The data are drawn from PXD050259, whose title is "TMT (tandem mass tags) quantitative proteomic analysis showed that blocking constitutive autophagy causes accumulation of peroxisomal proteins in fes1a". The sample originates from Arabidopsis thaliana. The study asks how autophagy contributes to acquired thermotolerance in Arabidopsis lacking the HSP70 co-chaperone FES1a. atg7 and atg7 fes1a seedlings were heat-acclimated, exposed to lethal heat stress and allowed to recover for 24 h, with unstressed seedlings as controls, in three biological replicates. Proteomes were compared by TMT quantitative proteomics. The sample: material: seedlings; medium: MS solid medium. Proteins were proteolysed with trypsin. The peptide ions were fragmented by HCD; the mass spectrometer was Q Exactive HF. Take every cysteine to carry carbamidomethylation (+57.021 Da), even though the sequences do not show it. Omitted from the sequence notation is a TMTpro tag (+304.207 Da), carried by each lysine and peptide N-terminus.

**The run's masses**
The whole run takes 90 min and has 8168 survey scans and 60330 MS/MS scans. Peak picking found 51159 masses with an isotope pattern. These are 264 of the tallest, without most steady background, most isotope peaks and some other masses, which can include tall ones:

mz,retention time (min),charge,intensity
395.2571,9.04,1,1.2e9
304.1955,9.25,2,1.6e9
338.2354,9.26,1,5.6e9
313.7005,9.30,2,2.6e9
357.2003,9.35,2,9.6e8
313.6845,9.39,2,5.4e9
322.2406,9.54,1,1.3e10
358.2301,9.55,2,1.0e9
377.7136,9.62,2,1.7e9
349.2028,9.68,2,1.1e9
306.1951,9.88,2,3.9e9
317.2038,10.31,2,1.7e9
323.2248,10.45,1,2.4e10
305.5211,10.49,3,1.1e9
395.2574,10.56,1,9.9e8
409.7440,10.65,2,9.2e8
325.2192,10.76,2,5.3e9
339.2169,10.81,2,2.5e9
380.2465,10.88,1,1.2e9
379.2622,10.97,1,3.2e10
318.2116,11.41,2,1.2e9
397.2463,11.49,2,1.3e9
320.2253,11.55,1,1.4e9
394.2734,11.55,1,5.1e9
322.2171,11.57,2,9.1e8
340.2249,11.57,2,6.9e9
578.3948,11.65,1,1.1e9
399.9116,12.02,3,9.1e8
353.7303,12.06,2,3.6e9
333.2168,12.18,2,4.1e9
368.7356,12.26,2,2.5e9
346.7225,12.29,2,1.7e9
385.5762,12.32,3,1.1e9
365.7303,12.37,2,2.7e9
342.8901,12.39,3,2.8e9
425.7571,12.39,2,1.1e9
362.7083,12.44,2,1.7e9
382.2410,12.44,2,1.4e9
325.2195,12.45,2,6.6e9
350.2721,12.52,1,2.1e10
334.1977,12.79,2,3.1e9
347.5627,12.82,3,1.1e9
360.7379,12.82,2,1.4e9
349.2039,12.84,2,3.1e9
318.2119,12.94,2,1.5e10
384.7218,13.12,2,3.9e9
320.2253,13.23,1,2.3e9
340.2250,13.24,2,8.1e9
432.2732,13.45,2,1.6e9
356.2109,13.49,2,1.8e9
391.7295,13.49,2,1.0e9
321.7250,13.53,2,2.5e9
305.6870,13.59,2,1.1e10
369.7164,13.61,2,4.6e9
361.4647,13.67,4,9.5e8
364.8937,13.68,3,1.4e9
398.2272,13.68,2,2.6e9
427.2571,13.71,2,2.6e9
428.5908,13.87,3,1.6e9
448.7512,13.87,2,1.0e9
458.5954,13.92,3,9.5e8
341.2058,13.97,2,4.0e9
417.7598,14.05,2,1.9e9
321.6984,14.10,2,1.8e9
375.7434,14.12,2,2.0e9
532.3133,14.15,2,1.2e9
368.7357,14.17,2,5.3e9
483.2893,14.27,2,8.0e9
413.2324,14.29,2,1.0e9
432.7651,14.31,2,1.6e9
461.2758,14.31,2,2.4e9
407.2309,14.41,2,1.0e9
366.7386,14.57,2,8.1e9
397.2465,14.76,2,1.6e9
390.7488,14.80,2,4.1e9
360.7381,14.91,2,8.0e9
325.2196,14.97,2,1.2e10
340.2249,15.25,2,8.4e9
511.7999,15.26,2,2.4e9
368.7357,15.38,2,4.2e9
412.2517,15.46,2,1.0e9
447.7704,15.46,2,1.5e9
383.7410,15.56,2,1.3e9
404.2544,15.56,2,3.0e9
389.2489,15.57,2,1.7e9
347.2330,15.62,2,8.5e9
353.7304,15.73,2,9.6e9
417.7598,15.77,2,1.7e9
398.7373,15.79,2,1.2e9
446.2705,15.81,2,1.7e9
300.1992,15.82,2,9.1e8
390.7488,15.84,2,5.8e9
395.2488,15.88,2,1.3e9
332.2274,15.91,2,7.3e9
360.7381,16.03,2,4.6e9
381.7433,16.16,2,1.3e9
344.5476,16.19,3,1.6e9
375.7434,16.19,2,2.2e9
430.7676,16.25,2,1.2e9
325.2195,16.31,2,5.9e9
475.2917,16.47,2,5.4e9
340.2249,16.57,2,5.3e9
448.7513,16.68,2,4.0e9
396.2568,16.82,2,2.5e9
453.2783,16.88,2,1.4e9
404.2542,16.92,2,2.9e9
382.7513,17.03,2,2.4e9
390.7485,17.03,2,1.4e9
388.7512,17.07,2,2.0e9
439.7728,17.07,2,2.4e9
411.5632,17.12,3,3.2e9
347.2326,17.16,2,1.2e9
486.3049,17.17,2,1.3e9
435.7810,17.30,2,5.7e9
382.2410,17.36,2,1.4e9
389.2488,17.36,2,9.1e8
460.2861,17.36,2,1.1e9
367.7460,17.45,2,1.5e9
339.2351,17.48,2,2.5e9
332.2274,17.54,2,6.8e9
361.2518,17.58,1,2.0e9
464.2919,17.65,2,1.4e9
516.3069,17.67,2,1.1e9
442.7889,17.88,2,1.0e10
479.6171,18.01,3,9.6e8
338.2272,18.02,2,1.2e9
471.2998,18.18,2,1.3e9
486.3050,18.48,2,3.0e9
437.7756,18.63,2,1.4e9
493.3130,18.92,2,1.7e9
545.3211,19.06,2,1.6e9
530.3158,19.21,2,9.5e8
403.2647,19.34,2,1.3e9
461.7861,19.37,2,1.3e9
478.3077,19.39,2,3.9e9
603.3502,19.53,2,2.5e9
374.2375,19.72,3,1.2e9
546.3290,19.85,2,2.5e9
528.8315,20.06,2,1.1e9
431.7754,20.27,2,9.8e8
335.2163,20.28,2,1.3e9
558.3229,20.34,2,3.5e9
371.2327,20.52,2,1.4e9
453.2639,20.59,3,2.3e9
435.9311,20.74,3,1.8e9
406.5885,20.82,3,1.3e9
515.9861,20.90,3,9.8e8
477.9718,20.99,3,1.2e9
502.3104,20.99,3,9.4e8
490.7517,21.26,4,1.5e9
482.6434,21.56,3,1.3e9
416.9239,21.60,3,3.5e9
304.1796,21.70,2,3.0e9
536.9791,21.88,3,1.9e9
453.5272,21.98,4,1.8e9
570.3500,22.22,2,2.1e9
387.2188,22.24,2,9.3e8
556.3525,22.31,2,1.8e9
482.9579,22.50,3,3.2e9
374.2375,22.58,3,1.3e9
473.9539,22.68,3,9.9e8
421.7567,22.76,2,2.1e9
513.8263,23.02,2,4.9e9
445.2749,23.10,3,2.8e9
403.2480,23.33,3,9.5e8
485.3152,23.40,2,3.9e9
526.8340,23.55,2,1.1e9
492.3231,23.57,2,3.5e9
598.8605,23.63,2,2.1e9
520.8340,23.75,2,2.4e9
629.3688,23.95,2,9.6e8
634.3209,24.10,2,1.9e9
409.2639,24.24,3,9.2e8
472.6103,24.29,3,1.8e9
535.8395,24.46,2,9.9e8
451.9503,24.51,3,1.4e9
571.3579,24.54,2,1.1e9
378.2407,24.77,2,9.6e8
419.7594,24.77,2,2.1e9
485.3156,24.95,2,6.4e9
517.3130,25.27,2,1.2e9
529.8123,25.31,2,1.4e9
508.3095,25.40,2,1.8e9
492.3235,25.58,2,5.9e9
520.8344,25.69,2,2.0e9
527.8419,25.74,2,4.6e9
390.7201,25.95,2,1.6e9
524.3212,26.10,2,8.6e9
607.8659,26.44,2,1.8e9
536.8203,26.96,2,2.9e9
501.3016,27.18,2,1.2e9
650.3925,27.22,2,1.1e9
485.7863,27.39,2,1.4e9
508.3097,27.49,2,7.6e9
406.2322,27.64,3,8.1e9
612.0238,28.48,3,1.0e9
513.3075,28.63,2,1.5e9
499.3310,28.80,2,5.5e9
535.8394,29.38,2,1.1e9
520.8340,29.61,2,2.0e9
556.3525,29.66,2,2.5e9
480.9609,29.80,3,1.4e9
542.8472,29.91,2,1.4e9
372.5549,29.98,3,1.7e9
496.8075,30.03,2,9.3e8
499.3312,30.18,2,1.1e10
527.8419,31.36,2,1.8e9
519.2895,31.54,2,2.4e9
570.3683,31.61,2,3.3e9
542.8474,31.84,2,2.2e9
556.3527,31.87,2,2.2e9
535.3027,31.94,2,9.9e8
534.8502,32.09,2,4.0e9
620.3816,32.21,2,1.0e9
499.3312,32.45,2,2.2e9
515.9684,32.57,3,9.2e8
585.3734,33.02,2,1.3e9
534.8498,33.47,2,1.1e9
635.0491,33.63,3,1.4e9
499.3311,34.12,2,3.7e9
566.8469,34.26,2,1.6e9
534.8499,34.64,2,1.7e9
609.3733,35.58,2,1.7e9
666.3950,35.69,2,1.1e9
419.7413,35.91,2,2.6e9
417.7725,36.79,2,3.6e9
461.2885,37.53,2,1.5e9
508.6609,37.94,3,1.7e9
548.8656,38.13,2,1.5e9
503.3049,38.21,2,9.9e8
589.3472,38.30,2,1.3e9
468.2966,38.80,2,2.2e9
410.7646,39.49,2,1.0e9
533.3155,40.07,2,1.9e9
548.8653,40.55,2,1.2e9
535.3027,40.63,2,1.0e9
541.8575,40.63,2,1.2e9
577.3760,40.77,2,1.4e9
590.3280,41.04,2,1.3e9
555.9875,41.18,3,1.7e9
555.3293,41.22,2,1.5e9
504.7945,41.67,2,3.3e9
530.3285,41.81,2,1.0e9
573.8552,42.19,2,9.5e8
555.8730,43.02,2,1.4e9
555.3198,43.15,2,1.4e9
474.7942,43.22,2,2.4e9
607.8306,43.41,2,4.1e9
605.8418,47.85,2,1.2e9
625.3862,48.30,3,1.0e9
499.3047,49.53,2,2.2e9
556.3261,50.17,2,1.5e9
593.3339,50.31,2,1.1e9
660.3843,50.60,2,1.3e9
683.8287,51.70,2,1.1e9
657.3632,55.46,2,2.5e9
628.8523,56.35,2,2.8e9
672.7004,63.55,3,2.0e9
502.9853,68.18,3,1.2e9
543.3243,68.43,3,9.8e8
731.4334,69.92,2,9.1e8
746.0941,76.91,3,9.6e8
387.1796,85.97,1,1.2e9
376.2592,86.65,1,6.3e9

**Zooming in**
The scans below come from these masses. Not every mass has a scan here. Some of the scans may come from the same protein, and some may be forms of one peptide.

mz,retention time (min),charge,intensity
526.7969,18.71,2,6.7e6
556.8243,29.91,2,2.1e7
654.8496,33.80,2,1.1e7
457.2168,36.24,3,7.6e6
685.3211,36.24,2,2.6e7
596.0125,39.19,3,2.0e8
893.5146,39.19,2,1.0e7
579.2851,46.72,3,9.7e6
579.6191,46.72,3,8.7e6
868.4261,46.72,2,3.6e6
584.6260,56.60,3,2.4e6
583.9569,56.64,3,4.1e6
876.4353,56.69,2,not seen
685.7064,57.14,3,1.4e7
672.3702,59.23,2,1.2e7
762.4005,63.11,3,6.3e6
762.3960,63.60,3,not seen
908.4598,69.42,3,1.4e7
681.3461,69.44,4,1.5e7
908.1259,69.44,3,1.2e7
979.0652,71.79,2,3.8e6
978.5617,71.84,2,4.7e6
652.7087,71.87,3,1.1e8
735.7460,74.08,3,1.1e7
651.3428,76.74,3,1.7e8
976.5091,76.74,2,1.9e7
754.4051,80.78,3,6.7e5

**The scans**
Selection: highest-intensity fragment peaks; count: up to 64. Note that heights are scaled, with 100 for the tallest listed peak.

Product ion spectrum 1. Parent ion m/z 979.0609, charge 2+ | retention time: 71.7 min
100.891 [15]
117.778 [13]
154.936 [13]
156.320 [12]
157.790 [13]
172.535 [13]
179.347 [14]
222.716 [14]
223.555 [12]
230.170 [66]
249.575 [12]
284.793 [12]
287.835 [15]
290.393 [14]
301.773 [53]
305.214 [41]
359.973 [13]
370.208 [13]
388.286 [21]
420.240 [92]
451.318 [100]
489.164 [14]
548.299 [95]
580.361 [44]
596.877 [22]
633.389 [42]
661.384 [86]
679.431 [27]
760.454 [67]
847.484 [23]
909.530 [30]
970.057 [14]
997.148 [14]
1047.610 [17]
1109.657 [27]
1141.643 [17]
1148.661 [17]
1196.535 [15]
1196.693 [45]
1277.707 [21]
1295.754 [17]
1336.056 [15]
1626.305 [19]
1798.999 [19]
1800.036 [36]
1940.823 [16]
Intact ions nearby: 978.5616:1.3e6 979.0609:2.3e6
Match: DQIVSSLTEVEK with an M+1 precursor (confident, 99%)
Marked peaks: intact tag at 305.214; b(1) at 420.240; y(1) at 451.318; b(2) at 548.299; y(2) at 580.361; a(3) at 633.389; b(3) at 661.384; y(3) at 679.431; b(4) at 760.454; b(5) at 847.484; y(5) at 909.530; precursor-NH3++ at 970.057; b(7) at 1047.610; y(7) at 1109.657; b(8) at 1148.661; y(8) at 1196.693; b(9) at 1277.707; y(9) at 1295.754

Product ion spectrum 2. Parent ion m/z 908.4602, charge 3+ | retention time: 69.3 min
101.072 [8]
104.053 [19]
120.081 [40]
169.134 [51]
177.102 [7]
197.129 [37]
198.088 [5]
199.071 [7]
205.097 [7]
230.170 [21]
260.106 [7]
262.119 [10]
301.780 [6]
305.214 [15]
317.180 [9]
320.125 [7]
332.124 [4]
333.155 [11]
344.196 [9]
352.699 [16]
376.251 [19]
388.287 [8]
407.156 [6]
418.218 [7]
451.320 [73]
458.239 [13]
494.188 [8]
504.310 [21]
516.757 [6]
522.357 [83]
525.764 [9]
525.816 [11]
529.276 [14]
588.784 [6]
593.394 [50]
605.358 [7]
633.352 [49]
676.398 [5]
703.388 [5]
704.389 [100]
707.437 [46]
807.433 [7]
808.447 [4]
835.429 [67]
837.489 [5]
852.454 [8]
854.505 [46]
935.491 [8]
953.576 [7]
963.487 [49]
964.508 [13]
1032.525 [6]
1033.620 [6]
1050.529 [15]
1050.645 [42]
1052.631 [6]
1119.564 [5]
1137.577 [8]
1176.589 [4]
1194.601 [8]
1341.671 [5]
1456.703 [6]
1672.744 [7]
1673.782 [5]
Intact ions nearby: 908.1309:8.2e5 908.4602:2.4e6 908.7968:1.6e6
Match: AQEAMQSSGFDSEPVFNAAK with an M+1 precursor (confident, 99%)
Marked peaks: imm Q at 101.072; imm M at 104.053; imm F at 120.081; internal PV-CO at 169.134; internal GF-CO at 177.102; internal PV at 197.129; internal GF at 205.097; internal MQ at 260.106; internal FN at 262.119; intact tag at 305.214; internal GFD at 320.125; internal FNA at 333.155; internal PVF at 344.196; b(1) at 376.251; internal SGFD at 407.156; y(1) at 451.320; internal PVFN at 458.239; b(2) at 504.310; y(2) at 522.357; y(7)++ at 525.816; internal PVFNA at 529.276; y(3) at 593.394; a(3) at 605.358; b(3) at 633.352; a(4) at 676.398; b(4) at 704.389; y(4) at 707.437; a(5) at 807.433; b(5) at 835.429; y(5) at 854.505; a(6) at 935.491; y(6) at 953.576; b(6) at 963.487; b(7) at 1050.529; b(13) at 1672.744

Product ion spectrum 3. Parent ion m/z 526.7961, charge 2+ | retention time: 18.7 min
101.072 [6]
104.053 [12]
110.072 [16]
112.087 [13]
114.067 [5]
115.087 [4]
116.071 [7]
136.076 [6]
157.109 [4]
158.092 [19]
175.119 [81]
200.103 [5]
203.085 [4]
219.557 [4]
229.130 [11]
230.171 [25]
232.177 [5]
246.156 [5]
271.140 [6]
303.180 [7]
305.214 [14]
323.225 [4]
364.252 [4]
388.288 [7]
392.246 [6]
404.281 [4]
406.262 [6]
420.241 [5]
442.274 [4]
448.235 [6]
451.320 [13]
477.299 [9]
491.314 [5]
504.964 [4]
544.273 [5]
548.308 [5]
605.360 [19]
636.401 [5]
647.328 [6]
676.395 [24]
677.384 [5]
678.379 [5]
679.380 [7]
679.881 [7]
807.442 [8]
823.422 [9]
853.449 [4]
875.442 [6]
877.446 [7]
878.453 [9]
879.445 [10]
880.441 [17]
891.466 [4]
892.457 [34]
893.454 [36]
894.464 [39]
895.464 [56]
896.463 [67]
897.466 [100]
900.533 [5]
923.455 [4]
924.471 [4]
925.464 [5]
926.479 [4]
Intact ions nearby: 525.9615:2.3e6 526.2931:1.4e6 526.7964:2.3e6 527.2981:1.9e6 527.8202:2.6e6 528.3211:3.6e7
Match: TAQAMAR (confident, 99%)
Marked peaks: imm Q at 101.072; imm M at 104.053; imm R-NH3 at 112.087; y(1)-H2O at 157.109; y(1)-NH3 at 158.092; y(1) at 175.119; y(2)-NH3 at 229.130; y(2) at 246.156; internal AQA at 271.140; intact tag at 305.214; b(1) at 406.262; y(4) at 448.235; b(2) at 477.299; b(3) at 605.360; y(6) at 647.328; b(4) at 676.395; b(5) at 807.442

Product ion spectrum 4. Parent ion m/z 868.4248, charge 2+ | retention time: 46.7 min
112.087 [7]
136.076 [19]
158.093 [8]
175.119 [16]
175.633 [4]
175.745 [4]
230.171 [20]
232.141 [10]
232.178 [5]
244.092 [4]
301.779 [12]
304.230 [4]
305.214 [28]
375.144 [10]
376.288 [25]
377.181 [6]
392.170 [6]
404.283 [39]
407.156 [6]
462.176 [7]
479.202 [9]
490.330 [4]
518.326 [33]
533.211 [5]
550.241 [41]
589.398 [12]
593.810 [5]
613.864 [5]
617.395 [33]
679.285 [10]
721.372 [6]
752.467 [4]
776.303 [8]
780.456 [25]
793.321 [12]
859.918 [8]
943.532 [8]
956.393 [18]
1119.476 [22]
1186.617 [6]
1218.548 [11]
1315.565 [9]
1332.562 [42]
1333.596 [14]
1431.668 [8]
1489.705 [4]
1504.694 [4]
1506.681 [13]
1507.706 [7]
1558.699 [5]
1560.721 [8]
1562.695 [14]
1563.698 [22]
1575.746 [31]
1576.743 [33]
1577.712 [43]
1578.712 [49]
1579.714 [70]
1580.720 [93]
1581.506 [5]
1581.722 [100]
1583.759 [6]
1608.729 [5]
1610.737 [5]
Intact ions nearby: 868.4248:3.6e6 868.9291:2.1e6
Match: VNVYYNEASCGR (confident, 99%)
Marked peaks: imm R-NH3 at 112.087; imm Y at 136.076; y(1)-NH3 at 158.093; y(1) at 175.119; y(2) at 232.141; intact tag at 305.214; y(3)-NH3 at 375.144; a(1) at 376.288; internal NVY at 377.181; y(3) at 392.170; b(1) at 404.283; internal YNE at 407.156; y(4)-NH3 at 462.176; y(4) at 479.202; a(2) at 490.330; b(2) at 518.326; y(5)-NH3 at 533.211; y(5) at 550.241; a(3) at 589.398; b(3) at 617.395; y(6) at 679.285; a(4) at 752.467; y(7)-NH3 at 776.303; b(4) at 780.456; y(7) at 793.321; precursor-NH3++ at 859.918; b(5) at 943.532; y(8) at 956.393; b(7) at 1186.617; y(11) at 1332.562; b(10) at 1504.694

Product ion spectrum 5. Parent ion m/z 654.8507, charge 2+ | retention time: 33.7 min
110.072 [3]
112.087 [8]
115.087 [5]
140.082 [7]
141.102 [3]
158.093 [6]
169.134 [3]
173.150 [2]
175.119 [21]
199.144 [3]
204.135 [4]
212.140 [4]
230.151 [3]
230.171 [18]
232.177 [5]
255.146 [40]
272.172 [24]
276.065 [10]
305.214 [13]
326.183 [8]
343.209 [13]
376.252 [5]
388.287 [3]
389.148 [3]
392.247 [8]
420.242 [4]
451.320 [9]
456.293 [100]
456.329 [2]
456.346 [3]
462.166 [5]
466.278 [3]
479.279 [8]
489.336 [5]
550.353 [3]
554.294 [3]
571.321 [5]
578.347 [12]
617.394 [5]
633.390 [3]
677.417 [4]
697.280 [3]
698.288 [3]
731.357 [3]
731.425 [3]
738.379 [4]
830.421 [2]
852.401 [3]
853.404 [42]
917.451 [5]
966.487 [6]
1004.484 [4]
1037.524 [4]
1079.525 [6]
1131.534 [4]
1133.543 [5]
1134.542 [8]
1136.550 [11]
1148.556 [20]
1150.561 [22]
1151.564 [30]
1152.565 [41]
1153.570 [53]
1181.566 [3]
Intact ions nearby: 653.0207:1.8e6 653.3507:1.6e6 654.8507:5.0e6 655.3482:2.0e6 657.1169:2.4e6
Match: SSVCDIAPR (confident, 99%)
Marked peaks: imm R-NH3 at 112.087; y(1)-NH3 at 158.093; y(1) at 175.119; y(2)-NH3 at 255.146; y(2) at 272.172; internal CD at 276.065; intact tag at 305.214; y(3)-NH3 at 326.183; y(3) at 343.209; internal CDI at 389.148; b(1) at 392.247; y(4) at 456.293; internal SVCD at 462.166; b(2) at 479.279; a(3) at 550.353; y(5)-NH3 at 554.294; y(5) at 571.321; b(3) at 578.347; y(6) at 731.357; b(4) at 738.379; y(7) at 830.421; b(5) at 853.404; y(8) at 917.451; b(6) at 966.487; b(7) at 1037.524

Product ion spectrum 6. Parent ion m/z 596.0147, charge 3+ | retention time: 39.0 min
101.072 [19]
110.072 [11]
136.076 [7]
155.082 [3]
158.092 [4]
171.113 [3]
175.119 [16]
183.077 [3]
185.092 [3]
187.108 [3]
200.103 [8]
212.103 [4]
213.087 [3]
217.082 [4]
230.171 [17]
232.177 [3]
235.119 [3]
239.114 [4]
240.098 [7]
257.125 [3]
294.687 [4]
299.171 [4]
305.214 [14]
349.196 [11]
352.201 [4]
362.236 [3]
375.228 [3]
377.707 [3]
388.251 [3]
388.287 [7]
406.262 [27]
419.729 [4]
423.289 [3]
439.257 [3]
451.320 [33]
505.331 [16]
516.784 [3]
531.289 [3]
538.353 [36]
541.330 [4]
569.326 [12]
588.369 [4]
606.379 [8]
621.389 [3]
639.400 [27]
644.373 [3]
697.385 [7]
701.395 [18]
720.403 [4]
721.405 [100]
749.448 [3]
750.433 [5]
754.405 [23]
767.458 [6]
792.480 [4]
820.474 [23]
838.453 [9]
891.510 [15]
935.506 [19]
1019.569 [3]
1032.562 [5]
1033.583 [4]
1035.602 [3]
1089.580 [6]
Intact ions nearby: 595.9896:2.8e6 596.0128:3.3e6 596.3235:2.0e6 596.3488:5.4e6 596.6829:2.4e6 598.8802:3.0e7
Match: TVTDVAQQTSK (confident, 99%)
Marked peaks: imm Q at 101.072; internal VA at 171.113; internal AQ at 200.103; internal TD at 217.082; internal QQ at 257.125; internal VAQ at 299.171; intact tag at 305.214; y(4)-H2O++ at 375.228; b(1) at 406.262; y(5)-H2O++ at 439.257; y(1) at 451.320; b(2) at 505.331; y(2) at 538.353; b(3)-H2O at 588.369; b(3) at 606.379; y(3)-H2O at 621.389; y(3) at 639.400; b(4) at 721.405; y(4)-H2O at 749.448; y(4)-NH3 at 750.433; y(4) at 767.458; a(5) at 792.480; b(5) at 820.474; b(6) at 891.510; b(7) at 1019.569

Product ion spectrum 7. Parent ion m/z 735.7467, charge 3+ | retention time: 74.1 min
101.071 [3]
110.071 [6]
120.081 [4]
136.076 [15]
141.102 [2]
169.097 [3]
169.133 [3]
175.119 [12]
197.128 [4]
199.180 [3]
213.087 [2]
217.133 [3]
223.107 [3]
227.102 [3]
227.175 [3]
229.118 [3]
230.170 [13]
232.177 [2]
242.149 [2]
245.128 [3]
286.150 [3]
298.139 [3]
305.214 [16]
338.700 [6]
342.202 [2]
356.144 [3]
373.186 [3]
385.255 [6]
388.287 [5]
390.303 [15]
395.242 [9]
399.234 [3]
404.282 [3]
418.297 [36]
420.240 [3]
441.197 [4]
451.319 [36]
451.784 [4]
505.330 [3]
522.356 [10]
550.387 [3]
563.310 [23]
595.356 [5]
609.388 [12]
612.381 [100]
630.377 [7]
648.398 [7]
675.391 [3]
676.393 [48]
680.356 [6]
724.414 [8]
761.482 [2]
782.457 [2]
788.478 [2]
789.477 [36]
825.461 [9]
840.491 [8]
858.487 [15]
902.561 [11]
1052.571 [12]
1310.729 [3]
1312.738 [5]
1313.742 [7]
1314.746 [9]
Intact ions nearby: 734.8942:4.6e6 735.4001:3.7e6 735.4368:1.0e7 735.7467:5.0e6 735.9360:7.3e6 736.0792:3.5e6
Match: GSNIIILDSYTDSAK (confident, 99%)
Marked peaks: imm Y at 136.076; intact tag at 305.214; internal ILD at 342.202; y(1) at 451.319; y(2)-NH3 at 505.330; y(2) at 522.356; b(3) at 563.310; y(3) at 609.388; a(4) at 648.398; b(4) at 676.393; y(4) at 724.414; a(5) at 761.482; b(5) at 789.477; y(5) at 825.461; b(6) at 902.561

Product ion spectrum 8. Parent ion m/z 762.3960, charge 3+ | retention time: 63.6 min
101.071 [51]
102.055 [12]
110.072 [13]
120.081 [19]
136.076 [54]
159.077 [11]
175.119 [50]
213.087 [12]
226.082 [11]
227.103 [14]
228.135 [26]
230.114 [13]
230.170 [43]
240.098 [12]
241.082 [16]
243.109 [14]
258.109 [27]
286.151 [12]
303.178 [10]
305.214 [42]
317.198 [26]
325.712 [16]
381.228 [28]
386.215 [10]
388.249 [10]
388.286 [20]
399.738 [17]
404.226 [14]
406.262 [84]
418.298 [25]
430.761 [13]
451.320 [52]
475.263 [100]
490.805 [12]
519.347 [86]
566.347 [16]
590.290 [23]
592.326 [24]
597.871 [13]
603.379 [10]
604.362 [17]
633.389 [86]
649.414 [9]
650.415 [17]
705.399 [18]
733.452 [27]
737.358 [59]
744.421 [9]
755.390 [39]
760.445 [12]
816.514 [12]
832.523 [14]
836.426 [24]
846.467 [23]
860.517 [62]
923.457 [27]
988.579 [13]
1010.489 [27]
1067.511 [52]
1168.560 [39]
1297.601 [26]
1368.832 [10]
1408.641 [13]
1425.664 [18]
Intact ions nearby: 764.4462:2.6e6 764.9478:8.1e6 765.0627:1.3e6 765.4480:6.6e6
Match: TINQVQETGSSVFDATQR (confident, 99%)
Marked peaks: imm Q at 101.071; imm E at 102.055; imm F at 120.081; internal TG at 159.077; y(1) at 175.119; internal IN at 228.135; internal TQ at 230.114; internal QE-H2O at 240.098; internal NQ at 243.109; internal QE at 258.109; y(2)-NH3 at 286.151; y(2) at 303.178; intact tag at 305.214; y(3)-H2O at 386.215; y(3) at 404.226; b(1) at 406.262; y(4) at 475.263; b(2) at 519.347; y(5) at 590.290; b(3) at 633.389; y(6) at 737.358; b(4)-NH3 at 744.421; a(5) at 832.523; y(7) at 836.426; b(5) at 860.517; y(8) at 923.457; b(6) at 988.579; y(9) at 1010.489; y(10) at 1067.511; y(11) at 1168.560; y(12) at 1297.601; y(13)-NH3 at 1408.641; y(13) at 1425.664

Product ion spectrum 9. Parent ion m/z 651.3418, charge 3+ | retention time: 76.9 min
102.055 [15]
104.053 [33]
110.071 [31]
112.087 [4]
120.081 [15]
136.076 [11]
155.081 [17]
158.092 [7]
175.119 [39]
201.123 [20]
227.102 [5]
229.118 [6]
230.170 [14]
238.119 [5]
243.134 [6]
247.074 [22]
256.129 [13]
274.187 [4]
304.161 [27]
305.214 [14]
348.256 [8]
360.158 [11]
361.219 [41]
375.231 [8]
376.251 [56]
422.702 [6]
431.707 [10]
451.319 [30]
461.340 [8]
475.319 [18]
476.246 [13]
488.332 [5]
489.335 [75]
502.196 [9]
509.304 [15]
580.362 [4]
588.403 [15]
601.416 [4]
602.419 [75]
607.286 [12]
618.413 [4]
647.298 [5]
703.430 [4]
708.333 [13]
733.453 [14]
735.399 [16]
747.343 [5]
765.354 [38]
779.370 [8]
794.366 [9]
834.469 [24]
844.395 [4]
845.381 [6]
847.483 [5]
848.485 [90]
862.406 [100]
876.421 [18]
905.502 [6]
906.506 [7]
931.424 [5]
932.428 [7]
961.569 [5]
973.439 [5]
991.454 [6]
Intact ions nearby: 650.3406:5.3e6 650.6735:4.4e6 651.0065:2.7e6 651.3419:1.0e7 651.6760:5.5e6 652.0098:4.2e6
Match: AILMDLEPGTMDSVR (confident, 99%)
Marked peaks: imm E at 102.055; imm M at 104.053; imm R-NH3 at 112.087; internal PG at 155.081; y(1)-NH3 at 158.092; y(1) at 175.119; internal DL-CO at 201.123; internal EP at 227.102; internal DL at 229.118; internal PGT-H2O at 238.119; internal LE at 243.134; internal MD at 247.074; internal PGT at 256.129; y(2) at 274.187; intact tag at 305.214; a(1) at 348.256; internal LMD at 360.158; y(3) at 361.219; b(1) at 376.251; y(8)-H2O++ at 422.702; y(8)++ at 431.707; a(2) at 461.340; y(4) at 476.246; b(2) at 489.335; internal PGTMD at 502.196; b(3) at 602.419; y(5) at 607.286; y(6) at 708.333; b(4) at 733.453; y(7)-H2O at 747.343; y(7) at 765.354; y(8)-H2O at 844.395; y(8)-NH3 at 845.381; b(5) at 848.485; y(8) at 862.406; b(6) at 961.569; y(9)-H2O at 973.439; y(9) at 991.454
Likely also present: GFPEVALHFVEDER [z=3] - y(2) at 304.161; b(2) at 509.304; y(5) at 647.298; b(4) at 735.399; y(6) at 794.366; b(5) at 834.469; b(6) at 905.502; y(7) at 931.424

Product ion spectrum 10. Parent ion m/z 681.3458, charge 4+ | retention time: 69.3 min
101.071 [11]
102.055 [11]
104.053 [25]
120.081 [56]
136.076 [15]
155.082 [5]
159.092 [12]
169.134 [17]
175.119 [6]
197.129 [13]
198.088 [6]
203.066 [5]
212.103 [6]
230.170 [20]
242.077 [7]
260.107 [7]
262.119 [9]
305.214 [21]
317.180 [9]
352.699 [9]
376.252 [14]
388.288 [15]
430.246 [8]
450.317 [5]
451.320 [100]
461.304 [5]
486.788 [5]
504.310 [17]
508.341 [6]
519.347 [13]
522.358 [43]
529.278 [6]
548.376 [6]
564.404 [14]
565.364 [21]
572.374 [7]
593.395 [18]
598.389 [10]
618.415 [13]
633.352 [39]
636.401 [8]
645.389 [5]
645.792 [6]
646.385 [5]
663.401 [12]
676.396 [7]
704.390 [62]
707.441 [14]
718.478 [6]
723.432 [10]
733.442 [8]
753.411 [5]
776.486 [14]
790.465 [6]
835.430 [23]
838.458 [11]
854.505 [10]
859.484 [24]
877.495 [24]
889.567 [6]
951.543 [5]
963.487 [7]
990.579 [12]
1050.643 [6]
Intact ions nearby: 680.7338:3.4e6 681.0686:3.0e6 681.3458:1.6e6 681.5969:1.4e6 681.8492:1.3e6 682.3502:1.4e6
Match: AQEAMQSSGFDSEPVFNAAK (confident, 99%)
Marked peaks: imm Q at 101.071; imm E at 102.055; imm M at 104.053; imm F at 120.081; internal PV-CO at 169.134; internal PV at 197.129; internal DS at 203.066; internal MQ at 260.107; internal FN at 262.119; intact tag at 305.214; b(1) at 376.252; y(1) at 451.320; b(2) at 504.310; y(2) at 522.358; internal PVFNA at 529.278; y(3) at 593.395; b(3) at 633.352; a(4) at 676.396; b(4) at 704.390; y(4) at 707.441; b(5) at 835.430; y(5) at 854.505; b(6) at 963.487
Likely also present: TIVDGSLVIDSANK [z=3] - b(2) at 519.347; y(2) at 565.364; b(3) at 618.415; y(3) at 636.401; y(4) at 723.432; b(4) at 733.442; b(5) at 790.465; y(5) at 838.458; b(6) at 877.495; y(6) at 951.543; b(7) at 990.579

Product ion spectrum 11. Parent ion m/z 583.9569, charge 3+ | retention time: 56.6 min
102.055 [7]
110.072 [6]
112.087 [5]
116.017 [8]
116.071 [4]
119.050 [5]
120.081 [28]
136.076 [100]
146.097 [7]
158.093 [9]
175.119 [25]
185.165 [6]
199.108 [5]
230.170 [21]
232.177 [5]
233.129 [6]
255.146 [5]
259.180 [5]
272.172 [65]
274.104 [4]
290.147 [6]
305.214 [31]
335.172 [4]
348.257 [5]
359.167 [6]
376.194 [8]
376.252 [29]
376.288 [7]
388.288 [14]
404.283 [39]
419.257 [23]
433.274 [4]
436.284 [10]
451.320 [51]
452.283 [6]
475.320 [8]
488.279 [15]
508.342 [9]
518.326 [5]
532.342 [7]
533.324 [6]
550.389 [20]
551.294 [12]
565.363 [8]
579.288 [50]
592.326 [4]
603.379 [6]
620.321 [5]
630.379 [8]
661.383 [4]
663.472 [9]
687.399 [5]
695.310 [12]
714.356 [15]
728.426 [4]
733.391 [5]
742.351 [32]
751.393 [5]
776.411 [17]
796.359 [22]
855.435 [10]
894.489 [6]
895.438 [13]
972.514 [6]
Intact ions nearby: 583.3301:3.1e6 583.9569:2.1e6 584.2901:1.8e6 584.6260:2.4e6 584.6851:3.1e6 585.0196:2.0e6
Match: NCYIVTDGFSGGR (confident, 99%)
Marked peaks: imm R-NH3 at 112.087; imm F at 120.081; imm Y at 136.076; y(1)-NH3 at 158.093; y(1) at 175.119; internal TDG at 274.104; intact tag at 305.214; y(4)-NH3 at 359.167; y(4) at 376.194; b(1) at 419.257; a(2) at 551.294; b(2) at 579.288; y(7) at 695.310; a(3) at 714.356; b(3) at 742.351; y(8) at 796.359; b(4) at 855.435

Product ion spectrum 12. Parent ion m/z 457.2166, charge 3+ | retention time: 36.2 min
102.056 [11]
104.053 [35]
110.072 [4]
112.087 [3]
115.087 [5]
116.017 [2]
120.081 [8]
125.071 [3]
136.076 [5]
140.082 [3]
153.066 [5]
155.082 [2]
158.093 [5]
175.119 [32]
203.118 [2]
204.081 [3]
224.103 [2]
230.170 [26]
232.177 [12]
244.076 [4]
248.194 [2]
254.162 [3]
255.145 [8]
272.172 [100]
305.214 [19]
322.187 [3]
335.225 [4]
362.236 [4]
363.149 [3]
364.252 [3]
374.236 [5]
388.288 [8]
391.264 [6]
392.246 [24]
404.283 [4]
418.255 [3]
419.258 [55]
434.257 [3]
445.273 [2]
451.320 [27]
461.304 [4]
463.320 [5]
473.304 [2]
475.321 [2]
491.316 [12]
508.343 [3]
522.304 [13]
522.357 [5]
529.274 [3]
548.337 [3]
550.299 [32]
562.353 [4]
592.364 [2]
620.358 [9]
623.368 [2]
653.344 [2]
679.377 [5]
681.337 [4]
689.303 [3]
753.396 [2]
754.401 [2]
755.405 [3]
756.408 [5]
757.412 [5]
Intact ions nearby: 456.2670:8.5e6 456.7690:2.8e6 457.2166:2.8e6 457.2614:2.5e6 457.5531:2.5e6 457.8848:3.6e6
Match: NMMCAADPR (confident, 98%)
Marked peaks: imm M at 104.053; imm R-NH3 at 112.087; y(1)-NH3 at 158.093; y(1) at 175.119; y(2)-H2O at 254.162; y(2)-NH3 at 255.145; y(2) at 272.172; intact tag at 305.214; a(1) at 391.264; b(1) at 419.258; a(2) at 522.304; y(5) at 529.274; b(2) at 550.299; a(3) at 653.344; b(3) at 681.337; y(6) at 689.303

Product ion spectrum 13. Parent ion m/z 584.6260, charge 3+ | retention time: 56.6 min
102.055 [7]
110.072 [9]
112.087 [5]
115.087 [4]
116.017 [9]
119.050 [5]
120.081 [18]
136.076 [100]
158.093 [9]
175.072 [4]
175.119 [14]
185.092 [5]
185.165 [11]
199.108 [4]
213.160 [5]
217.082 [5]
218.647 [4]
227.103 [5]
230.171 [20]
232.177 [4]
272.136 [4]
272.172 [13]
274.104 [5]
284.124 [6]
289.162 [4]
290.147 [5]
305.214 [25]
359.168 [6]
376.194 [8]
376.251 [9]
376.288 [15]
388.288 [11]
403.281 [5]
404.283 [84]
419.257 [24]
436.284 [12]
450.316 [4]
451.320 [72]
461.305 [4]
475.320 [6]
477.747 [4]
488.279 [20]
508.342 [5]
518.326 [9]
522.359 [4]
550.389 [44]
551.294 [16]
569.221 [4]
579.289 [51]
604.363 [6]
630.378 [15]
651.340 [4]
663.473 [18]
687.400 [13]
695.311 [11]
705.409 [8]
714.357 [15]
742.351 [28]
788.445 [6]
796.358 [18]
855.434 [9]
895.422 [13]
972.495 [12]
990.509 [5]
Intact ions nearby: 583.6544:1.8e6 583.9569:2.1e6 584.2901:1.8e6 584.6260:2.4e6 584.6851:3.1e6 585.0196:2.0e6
Match: NCYIVTDGFSGGR with an M+2 precursor (confident, 99%)
Marked peaks: imm R-NH3 at 112.087; imm F at 120.081; imm Y at 136.076; y(1)-NH3 at 158.093; y(1) at 175.119; y(3)-NH3 at 272.136; internal TDG at 274.104; y(3) at 289.162; intact tag at 305.214; y(4)-NH3 at 359.168; y(4) at 376.194; b(1) at 419.257; a(2) at 551.294; b(2) at 579.289; y(7) at 695.311; a(3) at 714.357; b(3) at 742.351; y(8) at 796.358; b(4) at 855.434; y(9) at 895.422; y(10)-H2O at 990.509

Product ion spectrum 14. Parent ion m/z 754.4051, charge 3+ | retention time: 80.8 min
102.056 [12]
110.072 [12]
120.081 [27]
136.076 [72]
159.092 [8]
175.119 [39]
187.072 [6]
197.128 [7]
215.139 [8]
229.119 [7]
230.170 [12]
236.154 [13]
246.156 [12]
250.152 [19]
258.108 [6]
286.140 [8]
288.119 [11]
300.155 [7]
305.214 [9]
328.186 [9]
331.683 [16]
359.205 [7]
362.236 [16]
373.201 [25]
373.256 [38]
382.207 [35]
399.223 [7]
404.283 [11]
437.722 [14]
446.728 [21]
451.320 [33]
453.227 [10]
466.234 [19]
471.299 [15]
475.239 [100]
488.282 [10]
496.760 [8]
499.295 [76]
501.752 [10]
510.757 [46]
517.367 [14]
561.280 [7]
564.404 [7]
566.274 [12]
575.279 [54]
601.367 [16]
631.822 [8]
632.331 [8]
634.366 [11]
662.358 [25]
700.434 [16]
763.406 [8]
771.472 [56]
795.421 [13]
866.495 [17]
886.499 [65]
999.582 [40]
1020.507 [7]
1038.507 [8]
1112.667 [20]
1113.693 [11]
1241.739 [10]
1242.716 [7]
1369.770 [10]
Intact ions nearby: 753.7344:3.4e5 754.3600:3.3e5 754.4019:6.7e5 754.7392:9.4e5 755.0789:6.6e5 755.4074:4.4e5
Match: GHYTEGAELIDAVLDVVR (confident, 99%)
Marked peaks: imm E at 102.056; imm H at 110.072; imm Y at 136.076; y(1) at 175.119; internal EG at 187.072; internal ID at 229.119; b(2)++ at 250.152; internal EGA at 258.108; internal DAV at 286.140; internal TEG at 288.119; internal IDA at 300.155; intact tag at 305.214; internal VLD at 328.186; b(3)++ at 331.683; b(1) at 362.236; b(4)-H2O++ at 373.201; y(3) at 373.256; b(4)++ at 382.207; internal IDAV at 399.223; b(5)-H2O++ at 437.722; b(5)++ at 446.728; b(6)-H2O++ at 466.234; a(2) at 471.299; b(6)++ at 475.239; y(4) at 488.282; b(2) at 499.295; b(7)-H2O++ at 501.752; b(7)++ at 510.757; b(8)-H2O++ at 566.274; b(8)++ at 575.279; y(5) at 601.367; b(9)++ at 631.822; a(3) at 634.366; b(3) at 662.358; y(6) at 700.434; b(4) at 763.406; y(7) at 771.472; y(8) at 886.499; y(9) at 999.582; b(7) at 1020.507; y(10) at 1112.667; y(13) at 1369.770

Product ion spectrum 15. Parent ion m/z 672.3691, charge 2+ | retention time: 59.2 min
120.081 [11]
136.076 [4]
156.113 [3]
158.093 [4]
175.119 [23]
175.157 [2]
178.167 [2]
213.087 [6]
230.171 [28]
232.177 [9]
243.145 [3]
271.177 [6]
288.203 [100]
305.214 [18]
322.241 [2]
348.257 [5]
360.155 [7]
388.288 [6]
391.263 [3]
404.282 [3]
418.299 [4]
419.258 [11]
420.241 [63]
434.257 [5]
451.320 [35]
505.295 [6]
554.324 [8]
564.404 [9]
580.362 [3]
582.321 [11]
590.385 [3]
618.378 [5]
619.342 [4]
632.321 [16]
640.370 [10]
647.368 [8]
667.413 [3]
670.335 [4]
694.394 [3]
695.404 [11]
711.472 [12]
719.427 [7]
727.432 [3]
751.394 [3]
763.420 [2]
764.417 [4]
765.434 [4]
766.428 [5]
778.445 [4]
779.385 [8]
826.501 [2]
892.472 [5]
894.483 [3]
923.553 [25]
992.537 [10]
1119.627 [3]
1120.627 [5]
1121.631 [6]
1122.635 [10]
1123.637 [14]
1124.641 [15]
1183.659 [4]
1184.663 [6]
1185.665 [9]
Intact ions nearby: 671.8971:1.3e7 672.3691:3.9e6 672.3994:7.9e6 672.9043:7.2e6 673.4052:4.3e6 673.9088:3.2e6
Match: NYLM(ox)VDIR (fairly confident, 95%)
Marked peaks: imm Y at 136.076; y(1)-NH3 at 158.093; y(1) at 175.119; y(2)-NH3 at 271.177; y(2) at 288.203; intact tag at 305.214; a(1) at 391.263; b(1) at 419.258; a(2) at 554.324; b(2) at 582.321; precursor-CH4SO++ at 640.370; a(3) at 667.413; b(3) at 695.404; b(4)-CH4SO at 778.445; b(6)-CH4SO at 992.537

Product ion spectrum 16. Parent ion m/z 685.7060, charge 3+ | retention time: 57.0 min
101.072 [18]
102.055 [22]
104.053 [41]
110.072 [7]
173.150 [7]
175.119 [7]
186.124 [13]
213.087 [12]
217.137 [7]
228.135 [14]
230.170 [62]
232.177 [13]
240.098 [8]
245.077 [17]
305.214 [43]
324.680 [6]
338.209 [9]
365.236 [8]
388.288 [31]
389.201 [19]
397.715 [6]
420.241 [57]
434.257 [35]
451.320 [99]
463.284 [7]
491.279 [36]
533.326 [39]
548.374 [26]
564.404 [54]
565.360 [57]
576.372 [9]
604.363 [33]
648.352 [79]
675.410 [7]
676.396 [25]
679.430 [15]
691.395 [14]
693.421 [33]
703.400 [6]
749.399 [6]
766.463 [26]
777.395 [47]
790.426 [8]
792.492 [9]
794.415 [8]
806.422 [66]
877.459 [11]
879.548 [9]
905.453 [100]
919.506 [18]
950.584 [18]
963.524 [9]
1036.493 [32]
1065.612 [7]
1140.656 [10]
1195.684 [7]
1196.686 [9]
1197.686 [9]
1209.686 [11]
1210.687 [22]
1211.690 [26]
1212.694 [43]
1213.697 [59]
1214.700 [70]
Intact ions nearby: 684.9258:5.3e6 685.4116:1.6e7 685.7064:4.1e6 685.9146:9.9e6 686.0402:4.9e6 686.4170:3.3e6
Match: EVDEQMINVQNK (tentative, 50%); else EVDEQMLNVQNK (tentative, 50%)
I/L variants: identical fragment masses.
Marked peaks under the best match: imm Q at 101.072; imm E at 102.055; imm M at 104.053; intact tag at 305.214; b(1) at 434.257; y(1) at 451.320; b(2) at 533.326; y(2) at 565.360; b(3) at 648.352; y(3)-H2O at 675.410; y(3)-NH3 at 676.396; y(3) at 693.421; a(4) at 749.399; b(4) at 777.395; y(4) at 792.492; a(5) at 877.459; b(5) at 905.453; b(6) at 1036.493

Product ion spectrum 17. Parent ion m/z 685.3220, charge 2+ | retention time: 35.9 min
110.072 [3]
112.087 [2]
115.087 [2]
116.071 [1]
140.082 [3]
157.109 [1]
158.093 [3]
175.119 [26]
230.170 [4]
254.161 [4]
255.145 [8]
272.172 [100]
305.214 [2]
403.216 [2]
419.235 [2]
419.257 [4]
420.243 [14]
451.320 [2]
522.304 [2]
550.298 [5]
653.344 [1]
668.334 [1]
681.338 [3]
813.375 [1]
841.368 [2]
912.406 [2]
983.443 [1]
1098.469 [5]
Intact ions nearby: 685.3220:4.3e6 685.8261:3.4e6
Same neutral mass as scan 12, at another charge and at about the same time. The peaks in common include that scan's b(1), b(2), b(3), y(1) and y(2).
Match: NMMCAADPR (confident, 99%)
Marked peaks: imm R-NH3 at 112.087; y(1)-H2O at 157.109; y(1)-NH3 at 158.093; y(1) at 175.119; y(2)-H2O at 254.161; y(2)-NH3 at 255.145; y(2) at 272.172; intact tag at 305.214; b(1) at 419.257; a(2) at 522.304; b(2) at 550.298; a(3) at 653.344; b(3) at 681.338; a(4) at 813.375; b(4) at 841.368; b(5) at 912.406; b(6) at 983.443; b(7) at 1098.469

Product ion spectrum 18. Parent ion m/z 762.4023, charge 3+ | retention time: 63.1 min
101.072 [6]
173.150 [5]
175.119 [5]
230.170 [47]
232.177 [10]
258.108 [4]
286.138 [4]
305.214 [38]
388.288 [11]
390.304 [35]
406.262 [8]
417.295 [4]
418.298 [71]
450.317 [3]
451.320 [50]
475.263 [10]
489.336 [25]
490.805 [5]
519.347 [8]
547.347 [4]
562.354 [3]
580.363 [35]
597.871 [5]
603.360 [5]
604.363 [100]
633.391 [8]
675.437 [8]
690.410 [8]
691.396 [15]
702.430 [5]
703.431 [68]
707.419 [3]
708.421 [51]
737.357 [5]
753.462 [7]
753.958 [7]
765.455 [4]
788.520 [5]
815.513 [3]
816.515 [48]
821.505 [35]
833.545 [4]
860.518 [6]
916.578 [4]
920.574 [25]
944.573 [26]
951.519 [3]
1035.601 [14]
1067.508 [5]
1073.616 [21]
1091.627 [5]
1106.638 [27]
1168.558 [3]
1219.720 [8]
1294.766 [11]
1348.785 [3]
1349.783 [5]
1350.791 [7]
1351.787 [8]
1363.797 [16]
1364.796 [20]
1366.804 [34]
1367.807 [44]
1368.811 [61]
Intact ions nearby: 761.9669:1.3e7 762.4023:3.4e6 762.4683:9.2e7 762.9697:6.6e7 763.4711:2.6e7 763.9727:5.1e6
Same precursor as scan 8. Recurring here: scan 8's b(2), b(3), b(5), y(1), y(4), y(6), y(10) and y(11).
Match: TINQVQETGSSVFDATQR (fairly confident, 90%)
Marked peaks: imm Q at 101.072; y(1) at 175.119; intact tag at 305.214; b(1) at 406.262; y(4) at 475.263; b(2) at 519.347; b(3) at 633.391; y(6) at 737.357; b(5) at 860.518; y(10) at 1067.508; y(11) at 1168.558
Likely also present: IADVIQEK [z=2] - y(1) at 451.320; b(2) at 489.336; y(2) at 580.363; b(3) at 604.363; b(4) at 703.431; y(3) at 708.421; b(5) at 816.515; y(4) at 821.505; y(5) at 920.574; b(6) at 944.573; y(6) at 1035.601; b(7) at 1073.616; y(7) at 1106.638

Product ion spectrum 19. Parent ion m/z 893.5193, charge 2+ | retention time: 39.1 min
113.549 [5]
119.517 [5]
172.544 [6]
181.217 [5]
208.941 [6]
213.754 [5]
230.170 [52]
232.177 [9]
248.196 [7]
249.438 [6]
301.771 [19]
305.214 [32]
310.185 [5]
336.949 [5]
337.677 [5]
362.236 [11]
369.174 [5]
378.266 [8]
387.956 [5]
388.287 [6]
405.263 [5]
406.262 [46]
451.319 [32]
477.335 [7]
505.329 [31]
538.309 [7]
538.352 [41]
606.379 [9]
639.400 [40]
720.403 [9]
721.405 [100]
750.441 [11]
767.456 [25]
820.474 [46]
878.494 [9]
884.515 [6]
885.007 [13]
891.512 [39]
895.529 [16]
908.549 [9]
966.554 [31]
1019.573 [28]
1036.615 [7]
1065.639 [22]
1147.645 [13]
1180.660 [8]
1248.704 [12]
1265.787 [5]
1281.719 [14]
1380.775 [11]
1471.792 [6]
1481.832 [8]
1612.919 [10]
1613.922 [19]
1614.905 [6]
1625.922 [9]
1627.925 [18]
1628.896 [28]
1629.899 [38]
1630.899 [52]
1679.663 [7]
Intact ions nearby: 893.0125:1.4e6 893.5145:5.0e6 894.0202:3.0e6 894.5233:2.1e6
Same neutral mass as scan 6, at another charge and at about the same time. The peaks in common include that scan's b(4), b(5), b(6), b(7), y(1), y(2), y(3) and y(4).
Match: TVTDVAQQTSK (fairly confident, 90%)
Marked peaks: intact tag at 305.214; a(1) at 378.266; b(1) at 406.262; y(1) at 451.319; a(2) at 477.335; b(2) at 505.329; y(2) at 538.352; b(3) at 606.379; y(3) at 639.400; b(4) at 721.405; y(4)-NH3 at 750.441; y(4) at 767.456; b(5) at 820.474; y(5)-NH3 at 878.494; precursor-H2O++ at 884.515; precursor-NH3++ at 885.007; b(6) at 891.512; y(5) at 895.529; y(6) at 966.554; b(7) at 1019.573; y(7) at 1065.639; b(8) at 1147.645; y(8) at 1180.660; y(9) at 1281.719; y(10) at 1380.775

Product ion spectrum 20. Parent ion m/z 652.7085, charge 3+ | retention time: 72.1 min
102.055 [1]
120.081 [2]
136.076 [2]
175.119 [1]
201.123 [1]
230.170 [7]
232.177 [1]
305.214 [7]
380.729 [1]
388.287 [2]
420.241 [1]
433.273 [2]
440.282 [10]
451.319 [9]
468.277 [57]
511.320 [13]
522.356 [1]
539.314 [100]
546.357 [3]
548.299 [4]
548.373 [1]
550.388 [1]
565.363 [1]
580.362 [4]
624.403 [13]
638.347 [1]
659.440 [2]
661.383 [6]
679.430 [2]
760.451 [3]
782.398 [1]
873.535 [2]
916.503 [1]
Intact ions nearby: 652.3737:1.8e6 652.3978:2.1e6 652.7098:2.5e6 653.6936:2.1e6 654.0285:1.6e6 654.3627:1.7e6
Match: DQIVSSLTEVEK (fairly confident, 90%)
Marked peaks: imm E at 102.055; intact tag at 305.214; b(1) at 420.241; y(1) at 451.319; b(2) at 548.299; y(2) at 580.362; b(3) at 661.383; y(3) at 679.430; b(4) at 760.451; b(6)-H2O at 916.503

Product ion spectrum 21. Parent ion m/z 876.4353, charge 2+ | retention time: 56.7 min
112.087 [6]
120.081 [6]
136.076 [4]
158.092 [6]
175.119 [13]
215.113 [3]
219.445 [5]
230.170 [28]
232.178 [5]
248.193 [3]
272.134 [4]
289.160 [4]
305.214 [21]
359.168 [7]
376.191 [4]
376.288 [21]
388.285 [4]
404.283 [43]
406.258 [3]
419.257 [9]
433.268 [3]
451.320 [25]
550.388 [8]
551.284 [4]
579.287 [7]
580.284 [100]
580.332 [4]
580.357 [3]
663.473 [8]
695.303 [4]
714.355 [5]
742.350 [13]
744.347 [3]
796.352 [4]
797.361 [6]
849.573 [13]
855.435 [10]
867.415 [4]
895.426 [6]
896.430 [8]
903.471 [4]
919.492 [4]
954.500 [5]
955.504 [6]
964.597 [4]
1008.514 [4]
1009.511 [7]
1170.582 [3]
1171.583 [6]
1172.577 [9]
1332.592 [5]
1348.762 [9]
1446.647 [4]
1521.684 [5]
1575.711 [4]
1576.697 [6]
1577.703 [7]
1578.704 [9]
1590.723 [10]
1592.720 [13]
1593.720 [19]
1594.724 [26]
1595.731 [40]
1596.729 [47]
Match: NCYIVTDGFSGGR with an M+2 precursor (confident, 99%)
Marked peaks: imm R-NH3 at 112.087; imm F at 120.081; imm Y at 136.076; y(1)-NH3 at 158.092; y(1) at 175.119; y(2)-NH3 at 215.113; y(3)-NH3 at 272.134; y(3) at 289.160; intact tag at 305.214; y(4)-NH3 at 359.168; y(4) at 376.191; b(1) at 419.257; a(2) at 551.284; b(2) at 579.287; y(6) at 580.284; y(7) at 695.303; a(3) at 714.355; b(3) at 742.350; y(8) at 796.352; y(8) iso1 at 797.361; b(4) at 855.435; y(9) at 895.426; y(9) iso1 at 896.430; b(5) at 954.500; b(5) iso1 at 955.504; y(10) at 1008.514; y(10) iso1 at 1009.511; b(7) at 1170.582; y(11) at 1171.583; y(11) iso1 at 1172.577

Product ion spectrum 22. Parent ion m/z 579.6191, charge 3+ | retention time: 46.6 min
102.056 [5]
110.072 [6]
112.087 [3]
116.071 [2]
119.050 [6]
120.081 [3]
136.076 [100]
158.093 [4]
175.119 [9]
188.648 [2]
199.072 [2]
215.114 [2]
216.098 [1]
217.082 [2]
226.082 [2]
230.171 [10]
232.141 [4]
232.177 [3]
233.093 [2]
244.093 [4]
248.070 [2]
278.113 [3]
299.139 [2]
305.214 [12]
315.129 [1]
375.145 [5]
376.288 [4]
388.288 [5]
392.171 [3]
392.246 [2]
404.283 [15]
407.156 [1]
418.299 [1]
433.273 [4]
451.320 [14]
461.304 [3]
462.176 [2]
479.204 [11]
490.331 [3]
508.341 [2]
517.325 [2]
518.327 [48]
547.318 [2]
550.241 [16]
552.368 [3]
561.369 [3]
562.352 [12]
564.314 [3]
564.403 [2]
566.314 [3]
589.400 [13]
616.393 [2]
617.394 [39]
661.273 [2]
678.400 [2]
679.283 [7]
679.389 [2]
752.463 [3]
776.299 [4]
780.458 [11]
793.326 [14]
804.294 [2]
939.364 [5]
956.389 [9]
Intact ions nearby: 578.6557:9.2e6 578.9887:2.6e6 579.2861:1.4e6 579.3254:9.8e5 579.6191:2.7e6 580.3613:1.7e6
Match: VNVYYNEASCGR with an M+1 precursor (confident, 99%)
Marked peaks: imm E at 102.056; imm R-NH3 at 112.087; imm Y at 136.076; y(1)-NH3 at 158.093; y(1) at 175.119; y(2)-NH3 at 215.114; internal NE-CO at 216.098; internal NE-H2O at 226.082; y(2) at 232.141; internal NE at 244.093; internal SC at 248.070; internal YN at 278.113; intact tag at 305.214; internal NEA at 315.129; y(3)-NH3 at 375.145; a(1) at 376.288; y(3) at 392.171; b(1) at 404.283; internal YNE at 407.156; y(4)-NH3 at 462.176; y(4) at 479.204; a(2) at 490.331; b(2) at 518.327; y(5) at 550.241; a(3) at 589.400; b(3) at 617.394; y(6)-H2O at 661.273; y(6) at 679.283; a(4) at 752.463; y(7)-NH3 at 776.299; b(4) at 780.458; y(7) at 793.326; y(8)-NH3 at 939.364; y(8) at 956.389

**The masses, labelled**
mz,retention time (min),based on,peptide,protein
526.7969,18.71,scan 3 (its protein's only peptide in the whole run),TAQAMAR,Similarity to unknown protein (Q9LU52) (rests on one peptide)
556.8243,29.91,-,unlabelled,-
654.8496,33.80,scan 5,SSVCDIAPR,TUBB6
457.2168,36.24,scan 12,NMMCAADPR,TUBB6 (or a close relative)
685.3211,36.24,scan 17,NMMCAADPR,TUBB6 (or a close relative)
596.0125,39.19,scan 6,TVTDVAQQTSK,CAS
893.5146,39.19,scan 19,TVTDVAQQTSK,CAS
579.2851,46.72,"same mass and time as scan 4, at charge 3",VNVYYNEASCGR,TUBB6 (or a close relative)
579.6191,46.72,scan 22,VNVYYNEASCGR with an M+1 precursor,TUBB6 (or a close relative)
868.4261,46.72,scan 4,VNVYYNEASCGR,TUBB6 (or a close relative)
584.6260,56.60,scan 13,NCYIVTDGFSGGR with an M+2 precursor,CAS
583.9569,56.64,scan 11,NCYIVTDGFSGGR,CAS
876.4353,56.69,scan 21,NCYIVTDGFSGGR with an M+2 precursor,CAS
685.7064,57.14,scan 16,EVDEQMINVQNK (I or L uncertain),TUBB6 (or a close relative)
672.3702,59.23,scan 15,NYLM(ox)VDIR,CAS
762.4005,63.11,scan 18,TINQVQETGSSVFDATQR,CAS
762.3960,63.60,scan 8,TINQVQETGSSVFDATQR,CAS
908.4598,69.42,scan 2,AQEAMQSSGFDSEPVFNAAK with an M+1 precursor,CAS
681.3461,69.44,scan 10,AQEAMQSSGFDSEPVFNAAK,CAS
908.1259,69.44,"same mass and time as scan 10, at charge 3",AQEAMQSSGFDSEPVFNAAK,CAS
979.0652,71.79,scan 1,DQIVSSLTEVEK with an M+1 precursor,CAS
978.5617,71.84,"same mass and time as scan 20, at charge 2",DQIVSSLTEVEK,CAS
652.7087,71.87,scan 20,DQIVSSLTEVEK,CAS
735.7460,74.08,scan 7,GSNIIILDSYTDSAK,CAS
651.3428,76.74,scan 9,AILMDLEPGTMDSVR,TUBB6
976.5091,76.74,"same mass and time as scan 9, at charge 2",AILMDLEPGTMDSVR,TUBB6
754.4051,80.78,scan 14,GHYTEGAELIDAVLDVVR,TUBB6 (or a close relative)

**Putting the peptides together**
- Scans 1, 2, 6, 7, 8, 10, 11, 13, 15, 18, 19, 20 and 21: 7 peptides of Calcium sensing receptor, chloroplastic (CAS, Q9FN48). These scans cover residues 64-93, 135-165, 234-241, 302-316 and 329-341 of its 387 residues.
- Scans 4, 5, 9, 12, 14, 16, 17 and 22: 6 peptides of Tubulin beta-6 chain (TUBB6, P29514). These scans cover residues 47-58, 63-77, 104-121, 298-306, 325-336 and 351-359 of its 449 residues. 4 of the peptides could also come from a close relative.